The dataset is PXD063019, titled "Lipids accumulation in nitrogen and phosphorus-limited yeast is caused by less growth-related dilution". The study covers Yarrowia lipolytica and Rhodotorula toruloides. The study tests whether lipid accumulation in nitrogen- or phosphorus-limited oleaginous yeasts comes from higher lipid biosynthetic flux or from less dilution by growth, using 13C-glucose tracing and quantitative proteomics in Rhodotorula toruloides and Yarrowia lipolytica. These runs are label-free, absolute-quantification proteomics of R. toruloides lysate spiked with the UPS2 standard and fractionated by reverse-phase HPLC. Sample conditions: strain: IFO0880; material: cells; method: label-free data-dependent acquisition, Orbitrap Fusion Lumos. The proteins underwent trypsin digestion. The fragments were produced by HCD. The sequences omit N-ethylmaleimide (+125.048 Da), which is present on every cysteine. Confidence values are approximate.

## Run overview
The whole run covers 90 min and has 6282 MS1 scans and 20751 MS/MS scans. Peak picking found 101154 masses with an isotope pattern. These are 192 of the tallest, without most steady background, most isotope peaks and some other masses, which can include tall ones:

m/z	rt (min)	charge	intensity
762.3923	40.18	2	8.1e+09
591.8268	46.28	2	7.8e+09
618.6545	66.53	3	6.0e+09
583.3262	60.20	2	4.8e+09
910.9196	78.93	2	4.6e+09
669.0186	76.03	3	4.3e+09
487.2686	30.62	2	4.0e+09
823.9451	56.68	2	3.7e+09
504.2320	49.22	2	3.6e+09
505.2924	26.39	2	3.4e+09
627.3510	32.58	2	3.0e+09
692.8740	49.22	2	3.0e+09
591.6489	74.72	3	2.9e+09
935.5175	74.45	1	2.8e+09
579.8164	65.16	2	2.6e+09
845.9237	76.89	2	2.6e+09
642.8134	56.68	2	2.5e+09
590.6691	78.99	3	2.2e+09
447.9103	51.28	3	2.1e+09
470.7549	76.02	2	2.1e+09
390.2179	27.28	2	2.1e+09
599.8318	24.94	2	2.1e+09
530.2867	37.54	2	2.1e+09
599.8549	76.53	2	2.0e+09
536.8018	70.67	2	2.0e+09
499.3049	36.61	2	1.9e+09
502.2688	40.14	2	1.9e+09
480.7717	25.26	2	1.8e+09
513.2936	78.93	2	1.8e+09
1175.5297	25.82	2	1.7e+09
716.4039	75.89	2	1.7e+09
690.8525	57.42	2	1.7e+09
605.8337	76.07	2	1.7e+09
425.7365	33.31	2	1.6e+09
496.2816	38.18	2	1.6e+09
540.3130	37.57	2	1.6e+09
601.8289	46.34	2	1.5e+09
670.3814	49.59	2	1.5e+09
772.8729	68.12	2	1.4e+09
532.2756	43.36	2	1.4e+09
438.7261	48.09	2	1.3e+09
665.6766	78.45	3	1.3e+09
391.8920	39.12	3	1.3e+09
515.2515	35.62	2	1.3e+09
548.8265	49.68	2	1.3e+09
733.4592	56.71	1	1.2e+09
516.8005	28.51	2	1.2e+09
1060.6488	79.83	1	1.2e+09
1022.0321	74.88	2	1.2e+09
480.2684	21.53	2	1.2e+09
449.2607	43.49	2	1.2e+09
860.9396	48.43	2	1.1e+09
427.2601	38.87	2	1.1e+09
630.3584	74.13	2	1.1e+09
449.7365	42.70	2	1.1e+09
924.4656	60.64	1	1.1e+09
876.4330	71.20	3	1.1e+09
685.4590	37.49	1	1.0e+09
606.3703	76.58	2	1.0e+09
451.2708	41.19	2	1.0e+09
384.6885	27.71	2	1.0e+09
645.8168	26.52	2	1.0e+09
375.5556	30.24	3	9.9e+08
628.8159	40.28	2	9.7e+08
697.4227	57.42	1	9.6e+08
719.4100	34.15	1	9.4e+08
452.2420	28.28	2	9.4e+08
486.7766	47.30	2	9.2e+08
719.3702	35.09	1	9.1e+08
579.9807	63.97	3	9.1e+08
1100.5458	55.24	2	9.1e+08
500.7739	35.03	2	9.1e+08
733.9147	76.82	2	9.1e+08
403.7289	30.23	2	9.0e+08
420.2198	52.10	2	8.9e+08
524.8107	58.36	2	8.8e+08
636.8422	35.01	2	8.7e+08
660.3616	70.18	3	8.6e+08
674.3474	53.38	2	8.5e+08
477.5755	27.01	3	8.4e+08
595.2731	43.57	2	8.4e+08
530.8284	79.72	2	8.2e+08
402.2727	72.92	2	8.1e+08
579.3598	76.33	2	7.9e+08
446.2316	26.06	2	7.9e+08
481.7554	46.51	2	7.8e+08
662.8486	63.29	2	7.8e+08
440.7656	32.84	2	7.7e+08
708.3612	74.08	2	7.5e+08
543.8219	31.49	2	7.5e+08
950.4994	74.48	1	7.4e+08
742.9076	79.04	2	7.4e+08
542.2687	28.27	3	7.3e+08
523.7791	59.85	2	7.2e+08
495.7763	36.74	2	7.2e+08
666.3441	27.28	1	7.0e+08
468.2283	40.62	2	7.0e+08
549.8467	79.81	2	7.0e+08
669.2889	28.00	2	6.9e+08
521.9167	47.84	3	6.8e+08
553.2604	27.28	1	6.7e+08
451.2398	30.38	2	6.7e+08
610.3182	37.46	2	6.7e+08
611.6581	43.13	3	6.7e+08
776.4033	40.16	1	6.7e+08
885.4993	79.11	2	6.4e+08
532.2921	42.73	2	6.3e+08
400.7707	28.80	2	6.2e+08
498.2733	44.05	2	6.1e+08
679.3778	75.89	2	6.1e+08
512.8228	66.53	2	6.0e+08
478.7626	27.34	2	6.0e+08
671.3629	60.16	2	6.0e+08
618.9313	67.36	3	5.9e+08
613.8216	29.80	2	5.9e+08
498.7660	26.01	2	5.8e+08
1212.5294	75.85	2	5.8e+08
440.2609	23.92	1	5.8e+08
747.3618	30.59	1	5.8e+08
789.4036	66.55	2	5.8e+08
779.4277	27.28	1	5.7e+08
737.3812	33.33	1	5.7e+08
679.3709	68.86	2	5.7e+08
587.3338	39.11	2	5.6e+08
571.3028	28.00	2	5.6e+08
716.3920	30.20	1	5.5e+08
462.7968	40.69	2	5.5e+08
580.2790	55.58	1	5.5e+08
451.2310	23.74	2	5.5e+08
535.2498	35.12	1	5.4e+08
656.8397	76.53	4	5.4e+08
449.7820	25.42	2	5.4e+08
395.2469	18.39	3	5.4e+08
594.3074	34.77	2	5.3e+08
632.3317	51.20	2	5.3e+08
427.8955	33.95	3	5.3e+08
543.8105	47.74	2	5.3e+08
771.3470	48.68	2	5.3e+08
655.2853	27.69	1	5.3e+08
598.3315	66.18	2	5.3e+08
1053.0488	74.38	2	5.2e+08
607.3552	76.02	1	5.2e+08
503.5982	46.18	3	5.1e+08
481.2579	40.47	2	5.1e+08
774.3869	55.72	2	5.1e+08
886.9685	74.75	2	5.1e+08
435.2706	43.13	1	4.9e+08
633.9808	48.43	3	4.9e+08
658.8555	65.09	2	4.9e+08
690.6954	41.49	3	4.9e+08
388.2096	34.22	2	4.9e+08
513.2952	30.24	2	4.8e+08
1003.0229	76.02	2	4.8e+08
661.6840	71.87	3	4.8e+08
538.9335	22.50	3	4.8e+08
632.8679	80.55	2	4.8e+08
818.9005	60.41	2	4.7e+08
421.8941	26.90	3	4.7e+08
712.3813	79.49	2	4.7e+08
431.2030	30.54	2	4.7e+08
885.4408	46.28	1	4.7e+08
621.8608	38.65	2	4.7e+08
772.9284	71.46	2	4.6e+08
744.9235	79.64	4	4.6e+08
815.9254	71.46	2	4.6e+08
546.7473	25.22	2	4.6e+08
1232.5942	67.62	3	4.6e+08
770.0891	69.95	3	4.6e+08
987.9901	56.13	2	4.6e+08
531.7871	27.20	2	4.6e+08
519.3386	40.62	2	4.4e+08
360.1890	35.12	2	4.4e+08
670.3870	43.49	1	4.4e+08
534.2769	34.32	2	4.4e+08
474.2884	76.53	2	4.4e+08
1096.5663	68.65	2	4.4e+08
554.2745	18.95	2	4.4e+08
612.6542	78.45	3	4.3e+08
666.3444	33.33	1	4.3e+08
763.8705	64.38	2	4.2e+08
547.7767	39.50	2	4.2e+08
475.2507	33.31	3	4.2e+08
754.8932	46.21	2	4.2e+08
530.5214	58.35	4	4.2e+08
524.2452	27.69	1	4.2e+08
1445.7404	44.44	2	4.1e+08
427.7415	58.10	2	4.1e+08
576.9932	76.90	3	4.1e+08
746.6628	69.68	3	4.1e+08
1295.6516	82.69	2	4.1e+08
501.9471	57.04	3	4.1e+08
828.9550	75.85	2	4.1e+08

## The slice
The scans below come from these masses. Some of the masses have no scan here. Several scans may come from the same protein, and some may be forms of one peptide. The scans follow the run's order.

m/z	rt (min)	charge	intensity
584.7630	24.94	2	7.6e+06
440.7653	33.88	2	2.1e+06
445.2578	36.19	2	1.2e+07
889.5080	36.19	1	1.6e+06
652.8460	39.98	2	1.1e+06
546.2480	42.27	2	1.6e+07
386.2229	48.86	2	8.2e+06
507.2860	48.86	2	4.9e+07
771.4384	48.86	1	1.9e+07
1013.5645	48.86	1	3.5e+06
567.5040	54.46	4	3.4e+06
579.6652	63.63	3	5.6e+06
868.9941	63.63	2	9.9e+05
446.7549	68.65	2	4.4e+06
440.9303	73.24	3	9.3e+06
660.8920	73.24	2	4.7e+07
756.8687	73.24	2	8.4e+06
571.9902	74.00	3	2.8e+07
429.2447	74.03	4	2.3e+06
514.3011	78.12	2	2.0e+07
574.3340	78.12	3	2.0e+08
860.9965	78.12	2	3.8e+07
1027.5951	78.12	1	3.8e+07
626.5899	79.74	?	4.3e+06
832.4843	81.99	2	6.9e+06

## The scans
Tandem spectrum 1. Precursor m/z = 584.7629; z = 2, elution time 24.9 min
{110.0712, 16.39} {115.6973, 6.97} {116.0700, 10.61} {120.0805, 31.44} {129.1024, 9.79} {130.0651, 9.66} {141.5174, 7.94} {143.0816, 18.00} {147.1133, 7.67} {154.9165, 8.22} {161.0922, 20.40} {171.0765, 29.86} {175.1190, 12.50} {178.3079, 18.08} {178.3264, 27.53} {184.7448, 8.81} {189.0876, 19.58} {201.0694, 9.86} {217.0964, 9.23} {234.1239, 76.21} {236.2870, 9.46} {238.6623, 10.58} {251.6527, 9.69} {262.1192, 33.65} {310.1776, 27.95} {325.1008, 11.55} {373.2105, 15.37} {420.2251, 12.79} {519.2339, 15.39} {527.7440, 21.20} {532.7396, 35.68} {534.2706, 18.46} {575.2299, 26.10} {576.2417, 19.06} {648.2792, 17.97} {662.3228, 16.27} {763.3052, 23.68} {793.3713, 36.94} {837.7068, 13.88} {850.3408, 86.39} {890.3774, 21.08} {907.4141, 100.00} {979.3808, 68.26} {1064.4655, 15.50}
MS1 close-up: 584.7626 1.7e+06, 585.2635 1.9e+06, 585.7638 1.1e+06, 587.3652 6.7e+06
Peaks accounted for: 147.1133 y1 +K, 310.1776 y2 +Y, 534.2706 y4 +SH, 662.3228 y5 +Q, 793.3713 y6 +M, 907.4141 y7 +N, 527.7440 y8^2+ +F, 262.1192 b2 +NF, 129.1024 y1-H2O, 890.3774 y7-NH3, 519.2339 y8-NH3^2+, 234.1239 a2, 110.0712 H immonium, 120.0805 F immonium
Shortlist:
#1 NFNMQSHYK | almost certain, 99%

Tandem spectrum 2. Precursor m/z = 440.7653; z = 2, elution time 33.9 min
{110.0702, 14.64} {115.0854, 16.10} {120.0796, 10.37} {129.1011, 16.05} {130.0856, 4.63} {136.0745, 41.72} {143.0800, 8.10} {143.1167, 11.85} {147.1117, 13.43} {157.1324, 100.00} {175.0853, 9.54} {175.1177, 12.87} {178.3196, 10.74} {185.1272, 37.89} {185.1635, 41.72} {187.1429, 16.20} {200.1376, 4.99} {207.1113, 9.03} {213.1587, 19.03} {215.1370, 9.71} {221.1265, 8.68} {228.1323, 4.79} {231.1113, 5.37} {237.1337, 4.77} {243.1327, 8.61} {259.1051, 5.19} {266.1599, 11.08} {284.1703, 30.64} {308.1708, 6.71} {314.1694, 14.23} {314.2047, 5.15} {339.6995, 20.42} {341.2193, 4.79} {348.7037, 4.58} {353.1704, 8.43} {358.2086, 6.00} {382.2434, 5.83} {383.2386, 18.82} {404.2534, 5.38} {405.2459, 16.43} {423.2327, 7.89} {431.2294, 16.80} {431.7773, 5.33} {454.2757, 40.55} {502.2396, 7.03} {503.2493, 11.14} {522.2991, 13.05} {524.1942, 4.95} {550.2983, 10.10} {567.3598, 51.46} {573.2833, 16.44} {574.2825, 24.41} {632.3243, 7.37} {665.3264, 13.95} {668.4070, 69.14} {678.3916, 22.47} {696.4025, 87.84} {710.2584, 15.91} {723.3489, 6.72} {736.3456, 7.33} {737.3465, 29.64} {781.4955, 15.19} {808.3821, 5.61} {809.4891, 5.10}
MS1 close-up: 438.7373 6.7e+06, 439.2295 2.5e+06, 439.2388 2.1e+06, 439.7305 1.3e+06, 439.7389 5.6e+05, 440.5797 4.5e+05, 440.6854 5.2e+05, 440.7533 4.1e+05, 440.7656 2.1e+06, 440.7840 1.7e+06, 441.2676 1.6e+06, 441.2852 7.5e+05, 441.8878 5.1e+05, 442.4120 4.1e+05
Peaks accounted for: 147.1117 y1 +K, 284.1703 y2 +H, 383.2386 y3 +V, 454.2757 y4 +A, 567.3598 y5 +I, 696.4025 y6 +E, 348.7037 y6^2+, 809.4891 y7 +L, 405.2459 y7^2+, 185.1272 b2 +AL, 314.1694 b3 +E, 129.1011 y1-H2O, 130.0856 y1-NH3, 266.1599 y2-H2O, 678.3916 y6-H2O, 339.6995 y6-H2O^2+, 157.1324 a2, 215.1370 internal LE-CO, 237.1337 internal VH, 243.1327 internal LE, 308.1708 internal AVH, 110.0702 H immonium
Shortlist:
#1 ALEIAVHK | almost certain, 99%

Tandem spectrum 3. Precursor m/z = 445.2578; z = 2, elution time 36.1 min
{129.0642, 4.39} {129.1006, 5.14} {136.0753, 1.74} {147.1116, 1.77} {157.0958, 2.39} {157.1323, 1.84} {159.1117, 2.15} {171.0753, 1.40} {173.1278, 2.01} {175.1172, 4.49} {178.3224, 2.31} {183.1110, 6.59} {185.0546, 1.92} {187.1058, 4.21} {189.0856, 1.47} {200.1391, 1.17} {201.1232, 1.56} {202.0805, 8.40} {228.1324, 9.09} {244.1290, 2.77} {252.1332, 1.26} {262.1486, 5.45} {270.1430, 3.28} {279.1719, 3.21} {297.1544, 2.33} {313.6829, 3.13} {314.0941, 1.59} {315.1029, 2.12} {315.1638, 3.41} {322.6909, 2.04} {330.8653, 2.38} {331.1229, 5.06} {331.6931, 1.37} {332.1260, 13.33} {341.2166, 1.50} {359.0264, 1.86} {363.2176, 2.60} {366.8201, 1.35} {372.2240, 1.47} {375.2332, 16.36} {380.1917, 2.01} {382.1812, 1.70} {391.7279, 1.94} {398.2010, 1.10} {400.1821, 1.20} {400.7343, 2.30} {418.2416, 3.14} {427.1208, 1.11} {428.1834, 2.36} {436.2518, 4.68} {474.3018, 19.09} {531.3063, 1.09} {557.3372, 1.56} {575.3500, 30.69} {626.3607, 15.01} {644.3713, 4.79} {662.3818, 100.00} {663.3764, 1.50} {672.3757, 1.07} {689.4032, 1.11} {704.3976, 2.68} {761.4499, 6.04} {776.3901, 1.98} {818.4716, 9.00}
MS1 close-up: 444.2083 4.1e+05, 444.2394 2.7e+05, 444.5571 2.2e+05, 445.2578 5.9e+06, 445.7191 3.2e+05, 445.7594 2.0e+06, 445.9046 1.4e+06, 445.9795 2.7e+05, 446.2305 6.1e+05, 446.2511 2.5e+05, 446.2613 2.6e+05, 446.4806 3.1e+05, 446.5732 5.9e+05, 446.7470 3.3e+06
Peaks accounted for: 175.1172 y1 +R, 262.1486 y2 +S, 375.2332 y3 +L, 474.3018 y4 +V, 575.3500 y5 +T, 662.3818 y6 +S, 331.6931 y6^2+, 761.4499 y7 +V, 818.4716 y8 +G, 129.0642 b2 +AG, 228.1324 b3 +V, 315.1638 b4 +S, 557.3372 y5-H2O, 279.1719 y5-H2O^2+, 644.3713 y6-H2O, 322.6909 y6-H2O^2+, 372.2240 y7-H2O^2+, 400.7343 y8-H2O^2+, 297.1544 b4-H2O, 398.2010 b5-H2O, 200.1391 a3, 436.2518 p-H2O^2+, 129.1006 internal GV-CO, 157.0958 internal GV, 159.1117 internal VS-CO, 171.0753 internal ST-H2O, 173.1278 internal TV-CO, 183.1110 internal TV-H2O, 187.1058 internal VS, 189.0856 internal ST, 201.1232 internal TV, 244.1290 internal GVS
Shortlist:
#1 AGVSTVLSR | almost certain, 99%

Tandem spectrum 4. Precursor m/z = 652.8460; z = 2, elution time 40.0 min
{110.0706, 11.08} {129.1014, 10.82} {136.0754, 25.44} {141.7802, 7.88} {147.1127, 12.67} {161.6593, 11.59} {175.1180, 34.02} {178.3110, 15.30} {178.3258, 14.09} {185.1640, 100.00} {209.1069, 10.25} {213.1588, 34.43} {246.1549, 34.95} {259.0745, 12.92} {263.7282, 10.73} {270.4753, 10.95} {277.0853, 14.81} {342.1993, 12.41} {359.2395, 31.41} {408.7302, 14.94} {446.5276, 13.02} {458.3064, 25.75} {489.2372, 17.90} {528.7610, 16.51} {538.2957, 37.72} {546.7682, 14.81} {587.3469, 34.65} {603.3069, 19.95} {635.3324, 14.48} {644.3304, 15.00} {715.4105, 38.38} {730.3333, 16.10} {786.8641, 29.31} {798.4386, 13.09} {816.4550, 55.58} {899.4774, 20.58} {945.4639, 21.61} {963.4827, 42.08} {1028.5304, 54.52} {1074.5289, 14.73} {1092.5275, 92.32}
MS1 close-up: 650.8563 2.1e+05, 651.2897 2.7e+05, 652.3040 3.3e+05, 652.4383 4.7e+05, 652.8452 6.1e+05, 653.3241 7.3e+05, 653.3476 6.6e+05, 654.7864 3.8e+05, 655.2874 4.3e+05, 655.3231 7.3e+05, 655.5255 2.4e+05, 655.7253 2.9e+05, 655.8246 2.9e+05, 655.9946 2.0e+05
Peaks accounted for: 175.1180 y1 +R, 246.1549 y2 +A, 359.2395 y3 +L, 458.3064 y4 +V, 587.3469 y5 +E, 715.4105 y6 +Q, 816.4550 y7 +T, 408.7302 y7^2+, 963.4827 y8 +M(ox), 1092.5275 y9 +E, 546.7682 y9^2+, 603.3069 y10^2+ +I, 213.1588 b2 +VI, 342.1993 b3 +E, 489.2372 b4 +M(ox), 798.4386 y7-H2O, 945.4639 y8-H2O, 1028.5304 y9-CH4SO, 1074.5289 y9-H2O, 185.1640 a2, 644.3304 p-NH3^2+, 259.0745 internal EM(ox)-H2O, 277.0853 internal EM(ox)
Shortlist:
#1 VIEM(ox)TQEVLAR | almost certain, 99%

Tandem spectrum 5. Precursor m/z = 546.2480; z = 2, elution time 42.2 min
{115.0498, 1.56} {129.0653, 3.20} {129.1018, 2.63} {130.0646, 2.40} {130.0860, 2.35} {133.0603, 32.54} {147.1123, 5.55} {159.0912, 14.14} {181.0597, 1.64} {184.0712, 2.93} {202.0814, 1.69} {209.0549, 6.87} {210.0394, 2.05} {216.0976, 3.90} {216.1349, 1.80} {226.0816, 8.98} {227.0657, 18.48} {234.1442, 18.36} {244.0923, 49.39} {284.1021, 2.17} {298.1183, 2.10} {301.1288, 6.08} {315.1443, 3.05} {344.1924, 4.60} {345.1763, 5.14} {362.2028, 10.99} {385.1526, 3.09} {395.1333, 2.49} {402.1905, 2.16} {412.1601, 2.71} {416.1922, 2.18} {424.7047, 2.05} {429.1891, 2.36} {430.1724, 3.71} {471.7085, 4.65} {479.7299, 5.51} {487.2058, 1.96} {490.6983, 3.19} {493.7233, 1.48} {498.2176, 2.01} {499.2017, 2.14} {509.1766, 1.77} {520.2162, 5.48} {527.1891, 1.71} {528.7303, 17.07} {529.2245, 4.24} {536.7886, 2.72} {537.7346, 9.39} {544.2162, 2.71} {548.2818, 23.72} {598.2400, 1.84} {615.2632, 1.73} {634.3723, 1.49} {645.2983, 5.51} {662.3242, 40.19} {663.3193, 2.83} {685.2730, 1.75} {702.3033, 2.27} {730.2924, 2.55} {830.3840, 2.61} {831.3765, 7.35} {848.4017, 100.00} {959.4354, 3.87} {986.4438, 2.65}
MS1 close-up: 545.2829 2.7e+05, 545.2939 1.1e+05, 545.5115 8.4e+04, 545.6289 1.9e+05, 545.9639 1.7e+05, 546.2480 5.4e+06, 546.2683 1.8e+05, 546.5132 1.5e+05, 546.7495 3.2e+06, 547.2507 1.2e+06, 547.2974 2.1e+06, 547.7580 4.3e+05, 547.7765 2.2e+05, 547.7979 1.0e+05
Peaks accounted for: 147.1123 y1 +K, 234.1442 y2 +S, 362.2028 y3 +Q, 548.2818 y4 +W, 662.3242 y5 +N, 848.4017 y6 +W, 424.7047 y6^2+, 244.0923 b2 +DQ, 430.1724 b3 +W, 544.2162 b4 +N, 730.2924 b5 +W, 129.1018 y1-H2O, 130.0860 y1-NH3, 216.1349 y2-H2O, 344.1924 y3-H2O, 345.1763 y3-NH3, 645.2983 y5-NH3, 831.3765 y6-NH3, 416.1922 y6-NH3^2+, 959.4354 y7-NH3, 479.7299 y7-H2O^2+, 226.0816 b2-H2O, 227.0657 b2-NH3, 412.1601 b3-H2O, 527.1891 b4-NH3, 216.0976 a2, 537.7346 p-NH3^2+, 301.1288 internal WN, 315.1443 internal QW, 429.1891 internal QWN, 487.2058 internal WNW, 615.2632 internal QWNW, 159.0912 W immonium
Shortlist:
#1 DQWNWQSK | almost certain, 99%

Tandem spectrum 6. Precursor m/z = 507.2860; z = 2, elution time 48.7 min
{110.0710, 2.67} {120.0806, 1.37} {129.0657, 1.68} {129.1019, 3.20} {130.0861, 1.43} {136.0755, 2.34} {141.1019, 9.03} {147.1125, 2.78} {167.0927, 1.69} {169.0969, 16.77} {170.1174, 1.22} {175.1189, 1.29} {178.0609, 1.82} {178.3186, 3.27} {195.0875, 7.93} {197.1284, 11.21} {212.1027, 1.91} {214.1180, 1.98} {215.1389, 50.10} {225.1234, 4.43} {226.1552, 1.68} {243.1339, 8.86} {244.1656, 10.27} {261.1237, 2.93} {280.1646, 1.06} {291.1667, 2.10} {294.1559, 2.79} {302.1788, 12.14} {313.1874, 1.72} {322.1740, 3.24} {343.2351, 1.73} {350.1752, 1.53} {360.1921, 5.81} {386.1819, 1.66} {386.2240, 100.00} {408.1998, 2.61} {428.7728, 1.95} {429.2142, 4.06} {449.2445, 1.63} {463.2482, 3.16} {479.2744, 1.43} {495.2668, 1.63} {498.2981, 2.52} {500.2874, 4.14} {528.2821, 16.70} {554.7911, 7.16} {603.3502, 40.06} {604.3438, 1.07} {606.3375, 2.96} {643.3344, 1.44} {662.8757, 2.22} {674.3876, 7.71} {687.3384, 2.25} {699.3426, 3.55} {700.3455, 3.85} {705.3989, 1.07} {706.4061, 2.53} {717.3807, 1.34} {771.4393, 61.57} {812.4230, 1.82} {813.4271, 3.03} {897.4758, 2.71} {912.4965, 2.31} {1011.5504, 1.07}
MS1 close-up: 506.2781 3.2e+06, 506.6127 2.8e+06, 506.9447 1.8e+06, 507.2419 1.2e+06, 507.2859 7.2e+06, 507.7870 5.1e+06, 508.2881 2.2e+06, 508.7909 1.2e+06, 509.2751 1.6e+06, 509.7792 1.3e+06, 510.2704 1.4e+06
Peaks accounted for: 147.1125 y1 +K, 244.1656 y2 +P, 343.2351 y3 +V, 603.3502 y5 +PY, 302.1788 y5^2+, 674.3876 y6 +A, 771.4393 y7 +P, 386.2240 y7^2+, 243.1339 b2 +EI, 129.1019 y1-H2O, 130.0861 y1-NH3, 226.1552 y2-H2O, 225.1234 b2-H2O, 322.1740 b3-H2O, 215.1389 a2, 141.1019 internal PA-CO, 169.0969 internal PA, 197.1284 internal VP, 261.1237 internal PY, 360.1921 internal PYV, 429.2142 internal PAPY, 528.2821 internal PAPYV, 136.0755 Y immonium
Shortlist:
#1 EIPAPYVPK | highly likely, 95%

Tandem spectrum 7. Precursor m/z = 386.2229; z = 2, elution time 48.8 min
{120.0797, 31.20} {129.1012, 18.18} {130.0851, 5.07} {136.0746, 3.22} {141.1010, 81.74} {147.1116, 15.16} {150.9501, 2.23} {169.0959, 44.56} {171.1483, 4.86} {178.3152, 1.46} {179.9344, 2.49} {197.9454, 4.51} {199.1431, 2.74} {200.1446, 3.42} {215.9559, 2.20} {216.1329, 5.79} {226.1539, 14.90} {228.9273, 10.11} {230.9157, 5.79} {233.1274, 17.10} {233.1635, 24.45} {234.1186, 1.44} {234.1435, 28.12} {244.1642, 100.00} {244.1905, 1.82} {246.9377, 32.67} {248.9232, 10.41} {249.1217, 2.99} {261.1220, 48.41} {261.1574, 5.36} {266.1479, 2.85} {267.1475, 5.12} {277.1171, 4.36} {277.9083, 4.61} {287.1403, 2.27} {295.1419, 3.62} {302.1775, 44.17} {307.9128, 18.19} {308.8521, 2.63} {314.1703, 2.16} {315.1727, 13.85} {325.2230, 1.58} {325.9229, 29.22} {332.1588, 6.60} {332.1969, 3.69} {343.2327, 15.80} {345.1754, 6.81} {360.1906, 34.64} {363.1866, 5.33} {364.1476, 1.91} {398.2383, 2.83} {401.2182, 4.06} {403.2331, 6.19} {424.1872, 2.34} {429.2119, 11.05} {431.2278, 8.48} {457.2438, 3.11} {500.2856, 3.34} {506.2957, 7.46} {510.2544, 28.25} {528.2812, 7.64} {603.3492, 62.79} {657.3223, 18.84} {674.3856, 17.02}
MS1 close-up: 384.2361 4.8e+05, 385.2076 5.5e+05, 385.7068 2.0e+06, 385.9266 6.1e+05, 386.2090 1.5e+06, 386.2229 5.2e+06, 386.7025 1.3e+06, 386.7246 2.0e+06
Relative to scan 6, the neutral mass is about 242.13 Da lighter. The two peak together, so the shorter may have broken off the longer in the ion source. The peaks in common include that scan's y1, y2, y3, y5, y5^2+ and y6.
Peaks accounted for: 147.1116 y1 +K, 244.1642 y2 +P, 343.2327 y3 +V, 506.2957 y4 +Y, 603.3492 y5 +P, 302.1775 y5^2+, 674.3856 y6 +A, 169.0959 b2 +PA, 266.1479 b3 +P, 429.2119 b4 +Y, 528.2812 b5 +V, 129.1012 y1-H2O, 130.0851 y1-NH3, 226.1539 y2-H2O, 325.2230 y3-H2O, 141.1010 a2, 401.2182 a4, 500.2856 a5, 233.1274 internal PY-CO, 261.1220 internal PY, 332.1588 internal APY, 360.1906 internal PYV, 431.2278 internal APYV, 457.2438 internal PYVP, 136.0746 Y immonium
Shortlist:
#1 PAPYVPK | almost certain, 99%

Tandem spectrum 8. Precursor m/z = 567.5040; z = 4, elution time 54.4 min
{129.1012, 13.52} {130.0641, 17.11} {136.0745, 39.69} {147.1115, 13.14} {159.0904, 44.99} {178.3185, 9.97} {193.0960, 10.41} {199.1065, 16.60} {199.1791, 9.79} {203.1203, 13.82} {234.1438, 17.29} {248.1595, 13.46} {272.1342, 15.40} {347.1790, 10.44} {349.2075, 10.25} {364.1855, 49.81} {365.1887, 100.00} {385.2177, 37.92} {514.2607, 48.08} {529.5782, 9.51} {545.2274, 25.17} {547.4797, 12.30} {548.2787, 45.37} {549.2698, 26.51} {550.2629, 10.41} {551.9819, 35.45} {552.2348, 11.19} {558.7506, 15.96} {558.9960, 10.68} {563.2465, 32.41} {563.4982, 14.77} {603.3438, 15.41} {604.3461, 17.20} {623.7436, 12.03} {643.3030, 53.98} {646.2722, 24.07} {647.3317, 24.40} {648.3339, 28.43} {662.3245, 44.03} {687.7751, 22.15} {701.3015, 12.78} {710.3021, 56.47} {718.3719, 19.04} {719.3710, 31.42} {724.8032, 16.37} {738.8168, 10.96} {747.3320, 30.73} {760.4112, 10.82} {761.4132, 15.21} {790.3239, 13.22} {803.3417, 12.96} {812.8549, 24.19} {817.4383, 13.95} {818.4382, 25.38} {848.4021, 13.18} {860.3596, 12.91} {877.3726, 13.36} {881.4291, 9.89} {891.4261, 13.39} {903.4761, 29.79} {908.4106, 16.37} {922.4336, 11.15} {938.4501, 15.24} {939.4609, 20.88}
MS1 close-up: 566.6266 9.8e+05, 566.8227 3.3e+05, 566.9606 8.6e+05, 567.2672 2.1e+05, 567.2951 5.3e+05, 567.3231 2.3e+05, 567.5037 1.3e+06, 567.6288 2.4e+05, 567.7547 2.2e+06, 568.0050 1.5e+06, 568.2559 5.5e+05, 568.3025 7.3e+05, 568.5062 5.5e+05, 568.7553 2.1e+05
Peaks accounted for: 147.1115 y1 +K, 234.1438 y2 +S, 548.2787 y4 +WQ, 662.3245 y5 +N, 848.4021 y6 +W, 272.1342 b2 +RD, 385.2177 b3 +L, 514.2607 b4 +E, 643.3030 b5 +E, 129.1012 y1-H2O, 159.0904 W immonium
Shortlist:
#1 RDLEEM(ox)CRDQWNWQSK with an M+2 precursor | highly likely, 85%
#2 RDLEEMCRDQW(ox)NWQSK with an M+2 precursor | less likely, 15%
The fragments leave the site open.

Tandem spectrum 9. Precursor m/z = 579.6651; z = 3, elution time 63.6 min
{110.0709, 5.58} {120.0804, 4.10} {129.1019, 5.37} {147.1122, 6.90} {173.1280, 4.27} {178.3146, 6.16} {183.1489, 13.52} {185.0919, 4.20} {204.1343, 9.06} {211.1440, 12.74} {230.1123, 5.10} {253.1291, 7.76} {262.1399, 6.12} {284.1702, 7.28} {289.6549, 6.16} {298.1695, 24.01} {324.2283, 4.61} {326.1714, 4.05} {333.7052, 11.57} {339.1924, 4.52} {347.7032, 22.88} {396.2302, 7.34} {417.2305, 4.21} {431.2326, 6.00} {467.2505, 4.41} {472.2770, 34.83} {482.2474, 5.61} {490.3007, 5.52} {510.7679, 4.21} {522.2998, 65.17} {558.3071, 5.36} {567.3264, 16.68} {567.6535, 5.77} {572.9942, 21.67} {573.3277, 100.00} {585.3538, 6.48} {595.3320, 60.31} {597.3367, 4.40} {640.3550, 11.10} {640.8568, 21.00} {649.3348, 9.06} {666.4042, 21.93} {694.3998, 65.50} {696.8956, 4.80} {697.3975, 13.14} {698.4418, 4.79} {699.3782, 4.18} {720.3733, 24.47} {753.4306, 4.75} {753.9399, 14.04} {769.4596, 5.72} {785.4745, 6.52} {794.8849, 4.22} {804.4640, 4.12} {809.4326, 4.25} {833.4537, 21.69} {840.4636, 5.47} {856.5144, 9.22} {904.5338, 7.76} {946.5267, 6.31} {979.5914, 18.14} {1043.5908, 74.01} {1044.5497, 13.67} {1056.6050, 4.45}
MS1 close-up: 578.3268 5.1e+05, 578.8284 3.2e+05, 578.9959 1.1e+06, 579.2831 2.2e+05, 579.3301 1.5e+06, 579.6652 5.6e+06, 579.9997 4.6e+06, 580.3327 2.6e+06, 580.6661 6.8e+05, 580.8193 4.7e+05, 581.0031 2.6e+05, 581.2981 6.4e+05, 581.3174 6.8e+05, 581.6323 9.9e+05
Peaks accounted for: 147.1122 y1 +K, 204.1343 y2 +G, 649.3348 y6, 720.3733 y7 +A, 833.4537 y8 +L, 417.2305 y8^2+, 1043.5908 y10 +PL, 522.2998 y10^2+, 482.2474 b5, 595.3320 b6 +L, 298.1695 b6^2+, 694.3998 b7 +V, 347.7032 b7^2+, 396.2302 b8^2+ +P, 904.5338 b9 +L, 129.1019 y1-H2O, 769.4596 y8-CH4SO, 979.5914 y10-CH4SO, 490.3007 y10-CH4SO^2+, 289.6549 b6-NH3^2+, 339.1924 b7-NH3^2+, 666.4042 a7, 183.1489 internal PL-CO, 211.1440 internal PL, 324.2283 internal PLL
Shortlist:
#1 GRPGNLVPLLAQM(ox)AVGK | almost certain, 99%

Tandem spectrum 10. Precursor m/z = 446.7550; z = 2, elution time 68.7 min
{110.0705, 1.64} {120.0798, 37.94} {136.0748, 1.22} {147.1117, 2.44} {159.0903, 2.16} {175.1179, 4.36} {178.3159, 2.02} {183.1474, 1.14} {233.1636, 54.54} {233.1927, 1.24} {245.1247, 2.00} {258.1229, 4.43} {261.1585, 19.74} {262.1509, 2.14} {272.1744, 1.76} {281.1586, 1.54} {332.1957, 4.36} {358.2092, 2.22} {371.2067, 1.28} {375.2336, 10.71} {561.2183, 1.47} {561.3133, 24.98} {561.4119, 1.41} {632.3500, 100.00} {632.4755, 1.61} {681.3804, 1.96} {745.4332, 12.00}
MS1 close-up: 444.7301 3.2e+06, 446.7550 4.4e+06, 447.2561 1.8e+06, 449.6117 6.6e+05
Peaks accounted for: 175.1179 y1 +R, 262.1509 y2 +S, 375.2336 y3 +L, 561.3133 y4 +W, 281.1586 y4^2+, 632.3500 y5 +A, 745.4332 y6 +L, 261.1585 b2 +FL, 332.1957 b3 +A, 245.1247 y2-NH3, 358.2092 y3-NH3, 233.1636 a2, 258.1229 internal AW, 371.2067 internal LAW, 120.0798 F immonium, 159.0903 W immonium
Shortlist:
#1 FLAWLSR | almost certain, 99%

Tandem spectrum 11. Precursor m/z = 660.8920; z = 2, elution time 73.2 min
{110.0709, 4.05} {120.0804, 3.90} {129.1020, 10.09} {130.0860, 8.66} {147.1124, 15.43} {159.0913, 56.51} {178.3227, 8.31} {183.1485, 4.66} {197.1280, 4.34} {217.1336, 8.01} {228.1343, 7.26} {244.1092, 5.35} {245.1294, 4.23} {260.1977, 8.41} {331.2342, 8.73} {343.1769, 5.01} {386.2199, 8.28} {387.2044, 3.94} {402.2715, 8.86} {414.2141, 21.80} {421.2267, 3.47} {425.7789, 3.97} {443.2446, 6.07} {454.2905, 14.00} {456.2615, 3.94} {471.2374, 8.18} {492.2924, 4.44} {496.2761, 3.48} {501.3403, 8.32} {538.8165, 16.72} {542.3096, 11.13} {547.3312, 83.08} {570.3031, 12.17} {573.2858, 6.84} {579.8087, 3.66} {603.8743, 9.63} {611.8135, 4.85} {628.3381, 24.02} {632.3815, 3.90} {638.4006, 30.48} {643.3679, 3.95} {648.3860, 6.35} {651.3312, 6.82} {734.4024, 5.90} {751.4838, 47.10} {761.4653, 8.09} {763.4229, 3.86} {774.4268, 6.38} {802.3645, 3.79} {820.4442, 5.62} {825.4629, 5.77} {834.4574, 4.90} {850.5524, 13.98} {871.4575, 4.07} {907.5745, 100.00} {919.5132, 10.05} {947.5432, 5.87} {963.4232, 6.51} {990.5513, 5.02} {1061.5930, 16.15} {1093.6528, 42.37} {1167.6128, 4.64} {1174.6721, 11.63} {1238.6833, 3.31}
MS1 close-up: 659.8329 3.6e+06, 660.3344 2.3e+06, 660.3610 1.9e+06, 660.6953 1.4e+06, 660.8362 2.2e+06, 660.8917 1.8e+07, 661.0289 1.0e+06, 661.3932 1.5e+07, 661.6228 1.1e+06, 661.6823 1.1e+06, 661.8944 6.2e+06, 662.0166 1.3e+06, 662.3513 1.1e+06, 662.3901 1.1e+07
Peaks accounted for: 147.1124 y1 +K, 260.1977 y2 +L, 331.2342 y3 +A, 402.2715 y4 +A, 501.3403 y5 +V, 638.4006 y6 +H, 751.4838 y7 +I, 850.5524 y8 +V, 425.7789 y8^2+, 907.5745 y9 +G, 454.2905 y9^2+, 1093.6528 y10 +W, 547.3312 y10^2+, 603.8743 y11^2+ +I, 632.3815 y12^2+ +G, 228.1343 b3 +GGI, 414.2141 b4 +W, 471.2374 b5 +G, 570.3031 b6 +V, 820.4442 b8 +IH, 919.5132 b9 +V, 990.5513 b10 +A, 1061.5930 b11 +A, 1174.6721 b12 +L, 129.1020 y1-H2O, 130.0860 y1-NH3, 538.8165 y10-NH3^2+, 386.2199 a4, 542.3096 a6, 244.1092 internal WG, 343.1769 internal WGV, 456.2615 internal IWGV, 110.0709 H immonium, 159.0913 W immonium
Shortlist:
#1 GGIWGVIHVAALK | almost certain, 99%

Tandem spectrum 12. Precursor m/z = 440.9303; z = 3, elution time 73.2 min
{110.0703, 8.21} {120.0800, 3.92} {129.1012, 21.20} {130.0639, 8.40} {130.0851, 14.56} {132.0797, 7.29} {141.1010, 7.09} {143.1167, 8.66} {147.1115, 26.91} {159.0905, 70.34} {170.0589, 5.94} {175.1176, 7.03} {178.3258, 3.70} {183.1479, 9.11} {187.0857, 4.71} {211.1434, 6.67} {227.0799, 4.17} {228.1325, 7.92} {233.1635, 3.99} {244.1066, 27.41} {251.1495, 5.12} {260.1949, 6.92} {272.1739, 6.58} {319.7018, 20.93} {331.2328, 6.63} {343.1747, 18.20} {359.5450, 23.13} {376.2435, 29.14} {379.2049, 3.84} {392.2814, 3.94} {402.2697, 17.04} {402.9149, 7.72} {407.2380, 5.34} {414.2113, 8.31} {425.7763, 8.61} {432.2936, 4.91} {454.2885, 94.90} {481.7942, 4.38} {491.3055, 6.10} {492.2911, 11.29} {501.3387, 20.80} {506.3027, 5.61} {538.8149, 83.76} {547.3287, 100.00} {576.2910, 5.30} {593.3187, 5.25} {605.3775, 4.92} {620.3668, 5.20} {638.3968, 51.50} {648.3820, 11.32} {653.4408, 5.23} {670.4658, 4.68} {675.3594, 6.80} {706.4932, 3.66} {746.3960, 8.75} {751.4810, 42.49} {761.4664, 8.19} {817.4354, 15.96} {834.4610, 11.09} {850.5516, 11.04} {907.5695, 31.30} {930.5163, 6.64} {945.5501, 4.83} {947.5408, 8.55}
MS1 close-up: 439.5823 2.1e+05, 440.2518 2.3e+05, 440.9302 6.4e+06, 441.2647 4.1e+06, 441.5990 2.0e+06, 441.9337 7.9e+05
Same neutral mass as scan 11, in a different charge state and at about the same time. Shared peaks include scan 11's y5, y6, y7, y8, y8^2+, y9, y9^2+ and y10^2+.
Peaks accounted for: 147.1115 y1 +K, 260.1949 y2 +L, 331.2328 y3 +A, 402.2697 y4 +A, 501.3387 y5 +V, 638.3968 y6 +H, 319.7018 y6^2+, 751.4810 y7 +I, 376.2435 y7^2+, 850.5516 y8 +V, 425.7763 y8^2+, 907.5695 y9 +G, 454.2885 y9^2+, 547.3287 y10^2+ +W, 402.9149 y11^3+ +I, 228.1325 b3 +GGI, 414.2113 b4 +W, 129.1012 y1-H2O, 130.0851 y1-NH3, 538.8149 y10-NH3^2+, 244.1066 internal WG, 251.1495 internal IH, 343.1747 internal WGV, 379.2049 internal HVAA, 407.2380 internal GVIH, 110.0703 H immonium, 159.0905 W immonium
Shortlist:
#1 GGIWGVIHVAALK | almost certain, 99%

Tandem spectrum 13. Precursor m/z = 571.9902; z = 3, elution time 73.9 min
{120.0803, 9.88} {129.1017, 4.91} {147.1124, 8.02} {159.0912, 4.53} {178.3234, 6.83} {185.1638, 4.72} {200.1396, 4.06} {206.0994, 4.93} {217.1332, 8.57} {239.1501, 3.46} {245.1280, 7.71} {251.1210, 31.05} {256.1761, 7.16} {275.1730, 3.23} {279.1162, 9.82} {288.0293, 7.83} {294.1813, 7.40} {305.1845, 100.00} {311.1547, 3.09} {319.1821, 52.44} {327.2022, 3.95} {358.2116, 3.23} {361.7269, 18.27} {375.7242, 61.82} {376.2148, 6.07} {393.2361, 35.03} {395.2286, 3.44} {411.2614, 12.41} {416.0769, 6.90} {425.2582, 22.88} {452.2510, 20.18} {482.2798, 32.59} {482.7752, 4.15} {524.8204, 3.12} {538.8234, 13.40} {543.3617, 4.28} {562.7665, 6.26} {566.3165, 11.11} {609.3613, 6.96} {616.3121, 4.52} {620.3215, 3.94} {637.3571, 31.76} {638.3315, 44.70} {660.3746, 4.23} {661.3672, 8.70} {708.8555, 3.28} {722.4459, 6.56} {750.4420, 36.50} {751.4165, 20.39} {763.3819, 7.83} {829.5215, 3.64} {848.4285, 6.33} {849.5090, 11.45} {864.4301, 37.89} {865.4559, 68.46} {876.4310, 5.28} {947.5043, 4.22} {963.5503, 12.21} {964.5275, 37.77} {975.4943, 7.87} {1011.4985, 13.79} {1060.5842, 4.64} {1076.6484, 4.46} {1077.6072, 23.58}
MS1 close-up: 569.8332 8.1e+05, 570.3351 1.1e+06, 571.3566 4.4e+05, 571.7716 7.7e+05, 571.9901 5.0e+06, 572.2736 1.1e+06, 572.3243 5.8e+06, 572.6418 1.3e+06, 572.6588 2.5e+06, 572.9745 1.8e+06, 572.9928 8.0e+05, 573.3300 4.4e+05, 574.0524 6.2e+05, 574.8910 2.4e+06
Peaks accounted for: 147.1124 y1 +K, 294.1813 y2 +F, 395.2286 y3 +T, 452.2510 y4 +G, 638.3315 y5 +W, 751.4165 y6 +L, 376.2148 y6^2+, 865.4559 y7 +N, 964.5275 y8 +V, 1077.6072 y9 +L, 661.3672 y11^2+ +PF, 256.1761 b2 +VR, 393.2361 b3 +H, 637.3571 b5 +PF, 319.1821 b5^2+, 750.4420 b6 +L, 375.7242 b6^2+, 849.5090 b7 +V, 425.2582 b7^2+, 963.5503 b8 +N, 482.2798 b8^2+, 1076.6484 b9 +L, 538.8234 b9^2+, 660.3746 b11^2+ +WG, 129.1017 y1-H2O, 311.1547 y5-NH3^2+, 848.4285 y7-NH3, 947.5043 y8-NH3, 1060.5842 y9-NH3, 239.1501 b2-NH3, 120.0803 b2-NH3^2+, 620.3215 b5-NH3, 609.3613 a5, 722.4459 a6, 566.3165 p-NH3^3+, 217.1332 internal PF-CO, 245.1280 internal PF, 327.2022 internal LVN, 358.2116 internal PFL, 159.0912 W immonium
Shortlist:
#1 VRHPFLVNLWGTFK | almost certain, 99%

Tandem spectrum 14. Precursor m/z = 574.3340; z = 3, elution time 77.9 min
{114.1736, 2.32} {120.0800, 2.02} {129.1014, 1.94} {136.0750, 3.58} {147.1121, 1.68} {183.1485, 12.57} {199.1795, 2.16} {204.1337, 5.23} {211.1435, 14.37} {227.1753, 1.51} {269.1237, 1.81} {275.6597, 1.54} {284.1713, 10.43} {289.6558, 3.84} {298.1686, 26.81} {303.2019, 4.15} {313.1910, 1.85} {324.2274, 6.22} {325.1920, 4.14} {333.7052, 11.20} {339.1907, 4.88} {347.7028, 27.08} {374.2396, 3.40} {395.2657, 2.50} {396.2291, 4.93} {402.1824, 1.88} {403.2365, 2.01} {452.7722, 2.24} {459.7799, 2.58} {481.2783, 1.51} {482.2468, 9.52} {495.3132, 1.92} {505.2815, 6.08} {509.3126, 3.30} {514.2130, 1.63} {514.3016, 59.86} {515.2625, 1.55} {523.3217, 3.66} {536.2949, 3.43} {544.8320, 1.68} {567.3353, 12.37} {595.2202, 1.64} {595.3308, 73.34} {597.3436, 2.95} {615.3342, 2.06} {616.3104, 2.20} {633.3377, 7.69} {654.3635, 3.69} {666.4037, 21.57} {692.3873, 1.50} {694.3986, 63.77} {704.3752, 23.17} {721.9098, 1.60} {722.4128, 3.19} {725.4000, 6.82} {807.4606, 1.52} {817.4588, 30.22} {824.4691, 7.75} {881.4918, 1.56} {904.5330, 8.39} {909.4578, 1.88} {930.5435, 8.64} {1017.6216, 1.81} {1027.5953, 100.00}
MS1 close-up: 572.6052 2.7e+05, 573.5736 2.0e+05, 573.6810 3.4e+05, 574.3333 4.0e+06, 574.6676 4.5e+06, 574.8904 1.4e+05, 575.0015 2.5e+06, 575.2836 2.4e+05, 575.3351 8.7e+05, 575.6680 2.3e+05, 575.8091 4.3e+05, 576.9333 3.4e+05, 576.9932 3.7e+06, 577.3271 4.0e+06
Against scan 9, the neutral mass is about 15.99 Da lighter. Recurring here: scan 9's b6, b6^2+, b7, b7^2+, b8^2+, b9, y1 and y2. Shifted by that mass, divided by the ion's charge: scan 9's y6 to 633.3377, y7 to 704.3752, y8 to 817.4588, y10 to 1027.5953, y10^2+ to 514.3016.
Peaks accounted for: 147.1121 y1 +K, 204.1337 y2 +G, 303.2019 y3 +V, 374.2396 y4 +A, 505.2815 y5 +M, 633.3377 y6 +Q, 704.3752 y7 +A, 817.4588 y8 +L, 930.5435 y9 +L, 1027.5953 y10 +P, 514.3016 y10^2+, 482.2468 b5, 595.3308 b6 +L, 298.1686 b6^2+, 694.3986 b7 +V, 347.7028 b7^2+, 396.2291 b8^2+ +P, 904.5330 b9 +L, 452.7722 b9^2+, 1017.6216 b10 +L, 509.3126 b10^2+, 544.8320 b11^2+ +A, 129.1014 y1-H2O, 616.3104 y6-NH3, 289.6558 b6-NH3^2+, 339.1907 b7-NH3^2+, 567.3353 a6, 666.4037 a7, 183.1485 internal PL-CO, 199.1795 internal LL-CO, 211.1435 internal PL, 227.1753 internal LL, 269.1237 internal PGN, 324.2274 internal PLL, 395.2657 internal PLLA, 402.1824 internal AQMA, 481.2783 internal PGNLV, 523.3217 internal PLLAQ, 654.3635 internal PLLAQM
Shortlist:
#1 GRPGNLVPLLAQMAVGK | almost certain, 99%

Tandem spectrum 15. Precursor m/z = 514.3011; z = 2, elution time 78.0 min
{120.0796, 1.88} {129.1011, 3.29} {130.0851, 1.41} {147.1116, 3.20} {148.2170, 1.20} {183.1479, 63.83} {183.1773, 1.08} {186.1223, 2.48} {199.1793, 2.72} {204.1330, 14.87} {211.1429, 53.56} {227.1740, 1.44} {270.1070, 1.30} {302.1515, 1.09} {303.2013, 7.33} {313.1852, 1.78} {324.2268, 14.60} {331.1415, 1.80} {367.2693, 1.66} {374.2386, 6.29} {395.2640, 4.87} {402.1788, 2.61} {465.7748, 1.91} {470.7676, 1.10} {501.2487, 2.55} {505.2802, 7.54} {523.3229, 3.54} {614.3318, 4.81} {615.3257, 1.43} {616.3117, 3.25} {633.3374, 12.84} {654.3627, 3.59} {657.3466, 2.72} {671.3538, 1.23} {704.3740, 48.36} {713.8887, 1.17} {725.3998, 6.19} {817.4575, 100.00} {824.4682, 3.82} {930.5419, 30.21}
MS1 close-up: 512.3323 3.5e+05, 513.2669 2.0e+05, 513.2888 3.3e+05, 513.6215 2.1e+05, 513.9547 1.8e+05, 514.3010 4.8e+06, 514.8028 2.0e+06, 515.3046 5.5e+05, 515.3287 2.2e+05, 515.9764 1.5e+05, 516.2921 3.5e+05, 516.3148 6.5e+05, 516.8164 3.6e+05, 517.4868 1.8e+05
Compared with scan 14, the neutral mass is about 693.39 Da lighter. The two peak together, so the shorter may have broken off the longer in the ion source. Recurring here: scan 14's y2, y3, y4, y5, y6, y7, y8 and y9. Moved by the same mass: that scan's b9 to 211.1429 (b2 here), b10 to 324.2268 (b3 here).
Peaks accounted for: 147.1116 y1 +K, 204.1330 y2 +G, 303.2013 y3 +V, 374.2386 y4 +A, 505.2802 y5 +M, 633.3374 y6 +Q, 704.3740 y7 +A, 817.4575 y8 +L, 930.5419 y9 +L, 465.7748 y9^2+, 211.1429 b2 +PL, 324.2268 b3 +L, 395.2640 b4 +A, 523.3229 b5 +Q, 654.3627 b6 +M, 725.3998 b7 +A, 824.4682 b8 +V, 129.1011 y1-H2O, 130.0851 y1-NH3, 186.1223 y2-H2O, 616.3117 y6-NH3, 183.1479 a2, 367.2693 a4, 199.1793 internal LL-CO, 227.1740 internal LL, 302.1515 internal MAV, 313.1852 internal LAQ, 331.1415 internal AQM, 402.1788 internal AQMA
Shortlist:
#1 PLLAQMAVGK | almost certain, 99%

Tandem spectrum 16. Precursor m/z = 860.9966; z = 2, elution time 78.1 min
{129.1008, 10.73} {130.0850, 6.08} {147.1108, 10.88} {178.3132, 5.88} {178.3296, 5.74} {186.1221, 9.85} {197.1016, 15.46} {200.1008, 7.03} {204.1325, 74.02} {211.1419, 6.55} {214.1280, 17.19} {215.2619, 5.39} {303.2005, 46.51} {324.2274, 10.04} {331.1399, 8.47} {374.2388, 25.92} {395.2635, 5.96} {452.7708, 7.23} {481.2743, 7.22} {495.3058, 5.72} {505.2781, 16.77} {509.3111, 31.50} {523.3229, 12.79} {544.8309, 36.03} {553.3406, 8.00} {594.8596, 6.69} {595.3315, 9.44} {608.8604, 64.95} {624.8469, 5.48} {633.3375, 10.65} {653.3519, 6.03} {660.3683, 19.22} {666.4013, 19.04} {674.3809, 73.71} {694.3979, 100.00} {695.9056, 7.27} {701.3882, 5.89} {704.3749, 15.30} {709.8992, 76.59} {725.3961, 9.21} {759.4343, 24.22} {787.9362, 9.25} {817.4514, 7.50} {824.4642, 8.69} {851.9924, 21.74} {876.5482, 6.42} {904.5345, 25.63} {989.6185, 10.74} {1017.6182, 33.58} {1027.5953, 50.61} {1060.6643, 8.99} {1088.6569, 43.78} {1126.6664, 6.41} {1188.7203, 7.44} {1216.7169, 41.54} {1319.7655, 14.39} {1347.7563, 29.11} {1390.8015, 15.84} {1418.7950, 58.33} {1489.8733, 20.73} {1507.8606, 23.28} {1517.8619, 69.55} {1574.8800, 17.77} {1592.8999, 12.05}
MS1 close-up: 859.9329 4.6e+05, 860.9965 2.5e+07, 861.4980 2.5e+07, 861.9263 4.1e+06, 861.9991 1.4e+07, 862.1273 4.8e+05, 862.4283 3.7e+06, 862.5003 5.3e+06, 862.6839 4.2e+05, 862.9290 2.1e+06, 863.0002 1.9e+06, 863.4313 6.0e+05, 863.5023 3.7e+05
The same neutral mass as scan 14, at another charge and at about the same time. Shared peaks include that scan's y2, y3, y4, y5, y6, y7, y8 and y10.
Peaks accounted for: 147.1108 y1 +K, 204.1325 y2 +G, 303.2005 y3 +V, 374.2388 y4 +A, 505.2781 y5 +M, 633.3375 y6 +Q, 704.3749 y7 +A, 817.4514 y8 +L, 1027.5953 y10 +PL, 1126.6664 y11 +V, 1507.8606 y15, 214.1280 b2 +GR, 595.3315 b6, 694.3979 b7 +V, 904.5345 b9 +PL, 452.7708 b9^2+, 1017.6182 b10 +L, 509.3111 b10^2+, 1088.6569 b11 +A, 544.8309 b11^2+, 1216.7169 b12 +Q, 608.8604 b12^2+, 1347.7563 b13 +M, 674.3809 b13^2+, 1418.7950 b14 +A, 709.8992 b14^2+, 1517.8619 b15 +V, 759.4343 b15^2+, 1574.8800 b16 +G, 787.9362 b16^2+, 129.1008 y1-H2O, 130.0850 y1-NH3, 186.1221 y2-H2O, 197.1016 b2-NH3, 701.3882 b14-NH3^2+, 666.4013 a7, 989.6185 a10, 1060.6643 a11, 1188.7203 a12, 1319.7655 a13, 1390.8015 a14, 1489.8733 a15, 851.9924 p-H2O^2+, 200.1008 internal AQ, 211.1419 internal PL, 324.2274 internal PLL, 331.1399 internal AQM, 395.2635 internal PLLA, 481.2743 internal PGNLV, 523.3229 internal PLLAQ
Shortlist:
#1 GRPGNLVPLLAQMAVGK | almost certain, 99%

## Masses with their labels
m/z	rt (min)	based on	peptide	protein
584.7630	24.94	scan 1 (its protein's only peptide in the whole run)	NFNMQSHYK	BY PROTMAP: gi|647394554|emb|CDR35785.1| RHTO0S01e07052g1_1 [Rhodosporidium toruloides] (A0A0K3CI86) (rests on one peptide)
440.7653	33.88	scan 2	ALEIAVHK	UDP-glucose 4-epimerase (A0A0K3C7N3)
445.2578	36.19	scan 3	AGVSTVLSR	BY PROTMAP: gi|342321017|gb|EGU12955.1| Proteophosphoglycan ppg4 [Rhodotorula glutinis ATCC 204091] (A0A0K3CBH1)
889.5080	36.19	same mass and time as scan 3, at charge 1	AGVSTVLSR	BY PROTMAP: gi|342321017|gb|EGU12955.1| Proteophosphoglycan ppg4 [Rhodotorula glutinis ATCC 204091] (A0A0K3CBH1)
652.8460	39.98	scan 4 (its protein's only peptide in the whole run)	VIEM(ox)TQEVLAR	non-specific serine/threonine protein kinase (A0A0K3CAX0) (rests on one peptide)
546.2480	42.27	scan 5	DQWNWQSK	UDP-glucose 4-epimerase (A0A0K3C7N3)
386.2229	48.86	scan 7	PAPYVPK	cAMP-dependent protein kinase (A0A2T0A3U3)
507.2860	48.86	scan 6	EIPAPYVPK	cAMP-dependent protein kinase (A0A2T0A3U3)
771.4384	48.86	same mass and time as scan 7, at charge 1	PAPYVPK	cAMP-dependent protein kinase (A0A2T0A3U3)
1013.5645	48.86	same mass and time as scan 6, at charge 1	EIPAPYVPK	cAMP-dependent protein kinase (A0A2T0A3U3)
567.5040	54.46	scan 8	RDLEEM(ox)CRDQWNWQSK with an M+2 precursor (site uncertain)	UDP-glucose 4-epimerase (A0A0K3C7N3)
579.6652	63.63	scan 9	GRPGNLVPLLAQM(ox)AVGK	UDP-glucose 4-epimerase (A0A0K3C7N3)
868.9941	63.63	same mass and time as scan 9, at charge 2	GRPGNLVPLLAQM(ox)AVGK	UDP-glucose 4-epimerase (A0A0K3C7N3)
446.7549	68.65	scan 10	FLAWLSR	BY PROTMAP: gi|342321017|gb|EGU12955.1| Proteophosphoglycan ppg4 [Rhodotorula glutinis ATCC 204091] (A0A0K3CBH1)
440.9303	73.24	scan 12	GGIWGVIHVAALK	UDP-glucose 4-epimerase (A0A0K3C7N3)
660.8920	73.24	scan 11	GGIWGVIHVAALK	UDP-glucose 4-epimerase (A0A0K3C7N3)
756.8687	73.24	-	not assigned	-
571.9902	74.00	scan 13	VRHPFLVNLWGTFK	cAMP-dependent protein kinase (A0A2T0A3U3)
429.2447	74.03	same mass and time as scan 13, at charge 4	VRHPFLVNLWGTFK	cAMP-dependent protein kinase (A0A2T0A3U3)
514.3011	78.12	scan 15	PLLAQMAVGK	UDP-glucose 4-epimerase (A0A0K3C7N3)
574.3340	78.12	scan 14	GRPGNLVPLLAQMAVGK	UDP-glucose 4-epimerase (A0A0K3C7N3)
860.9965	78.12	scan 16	GRPGNLVPLLAQMAVGK	UDP-glucose 4-epimerase (A0A0K3C7N3)
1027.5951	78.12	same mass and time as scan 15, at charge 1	PLLAQMAVGK	UDP-glucose 4-epimerase (A0A0K3C7N3)
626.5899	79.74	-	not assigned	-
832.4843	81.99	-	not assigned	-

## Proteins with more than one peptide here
- Scans 2, 5, 8, 9, 11, 12, 14, 15 and 16: 6 peptides of UDP-glucose 4-epimerase (FGENESH: predicted gene_1.533, A0A0K3C7N3). These scans cover residues 69-76, 96-108, 218-234 and 356-371 of its 380 residues.
- Scans 3 and 10: 2 peptides of BY PROTMAP: gi|342321017|gb|EGU12955.1| Proteophosphoglycan ppg4 [Rhodotorula glutinis ATCC 204091] (FGENESH: predicted gene_5.505, A0A0K3CBH1). These scans cover residues 46-54 and 182-188 of its 1171 residues.
- Scans 6, 7 and 13: 3 peptides of cAMP-dependent protein kinase (AAT19DRAFT_16605, A0A2T0A3U3). These scans cover residues 302-315 and 515-523 of its 559 residues.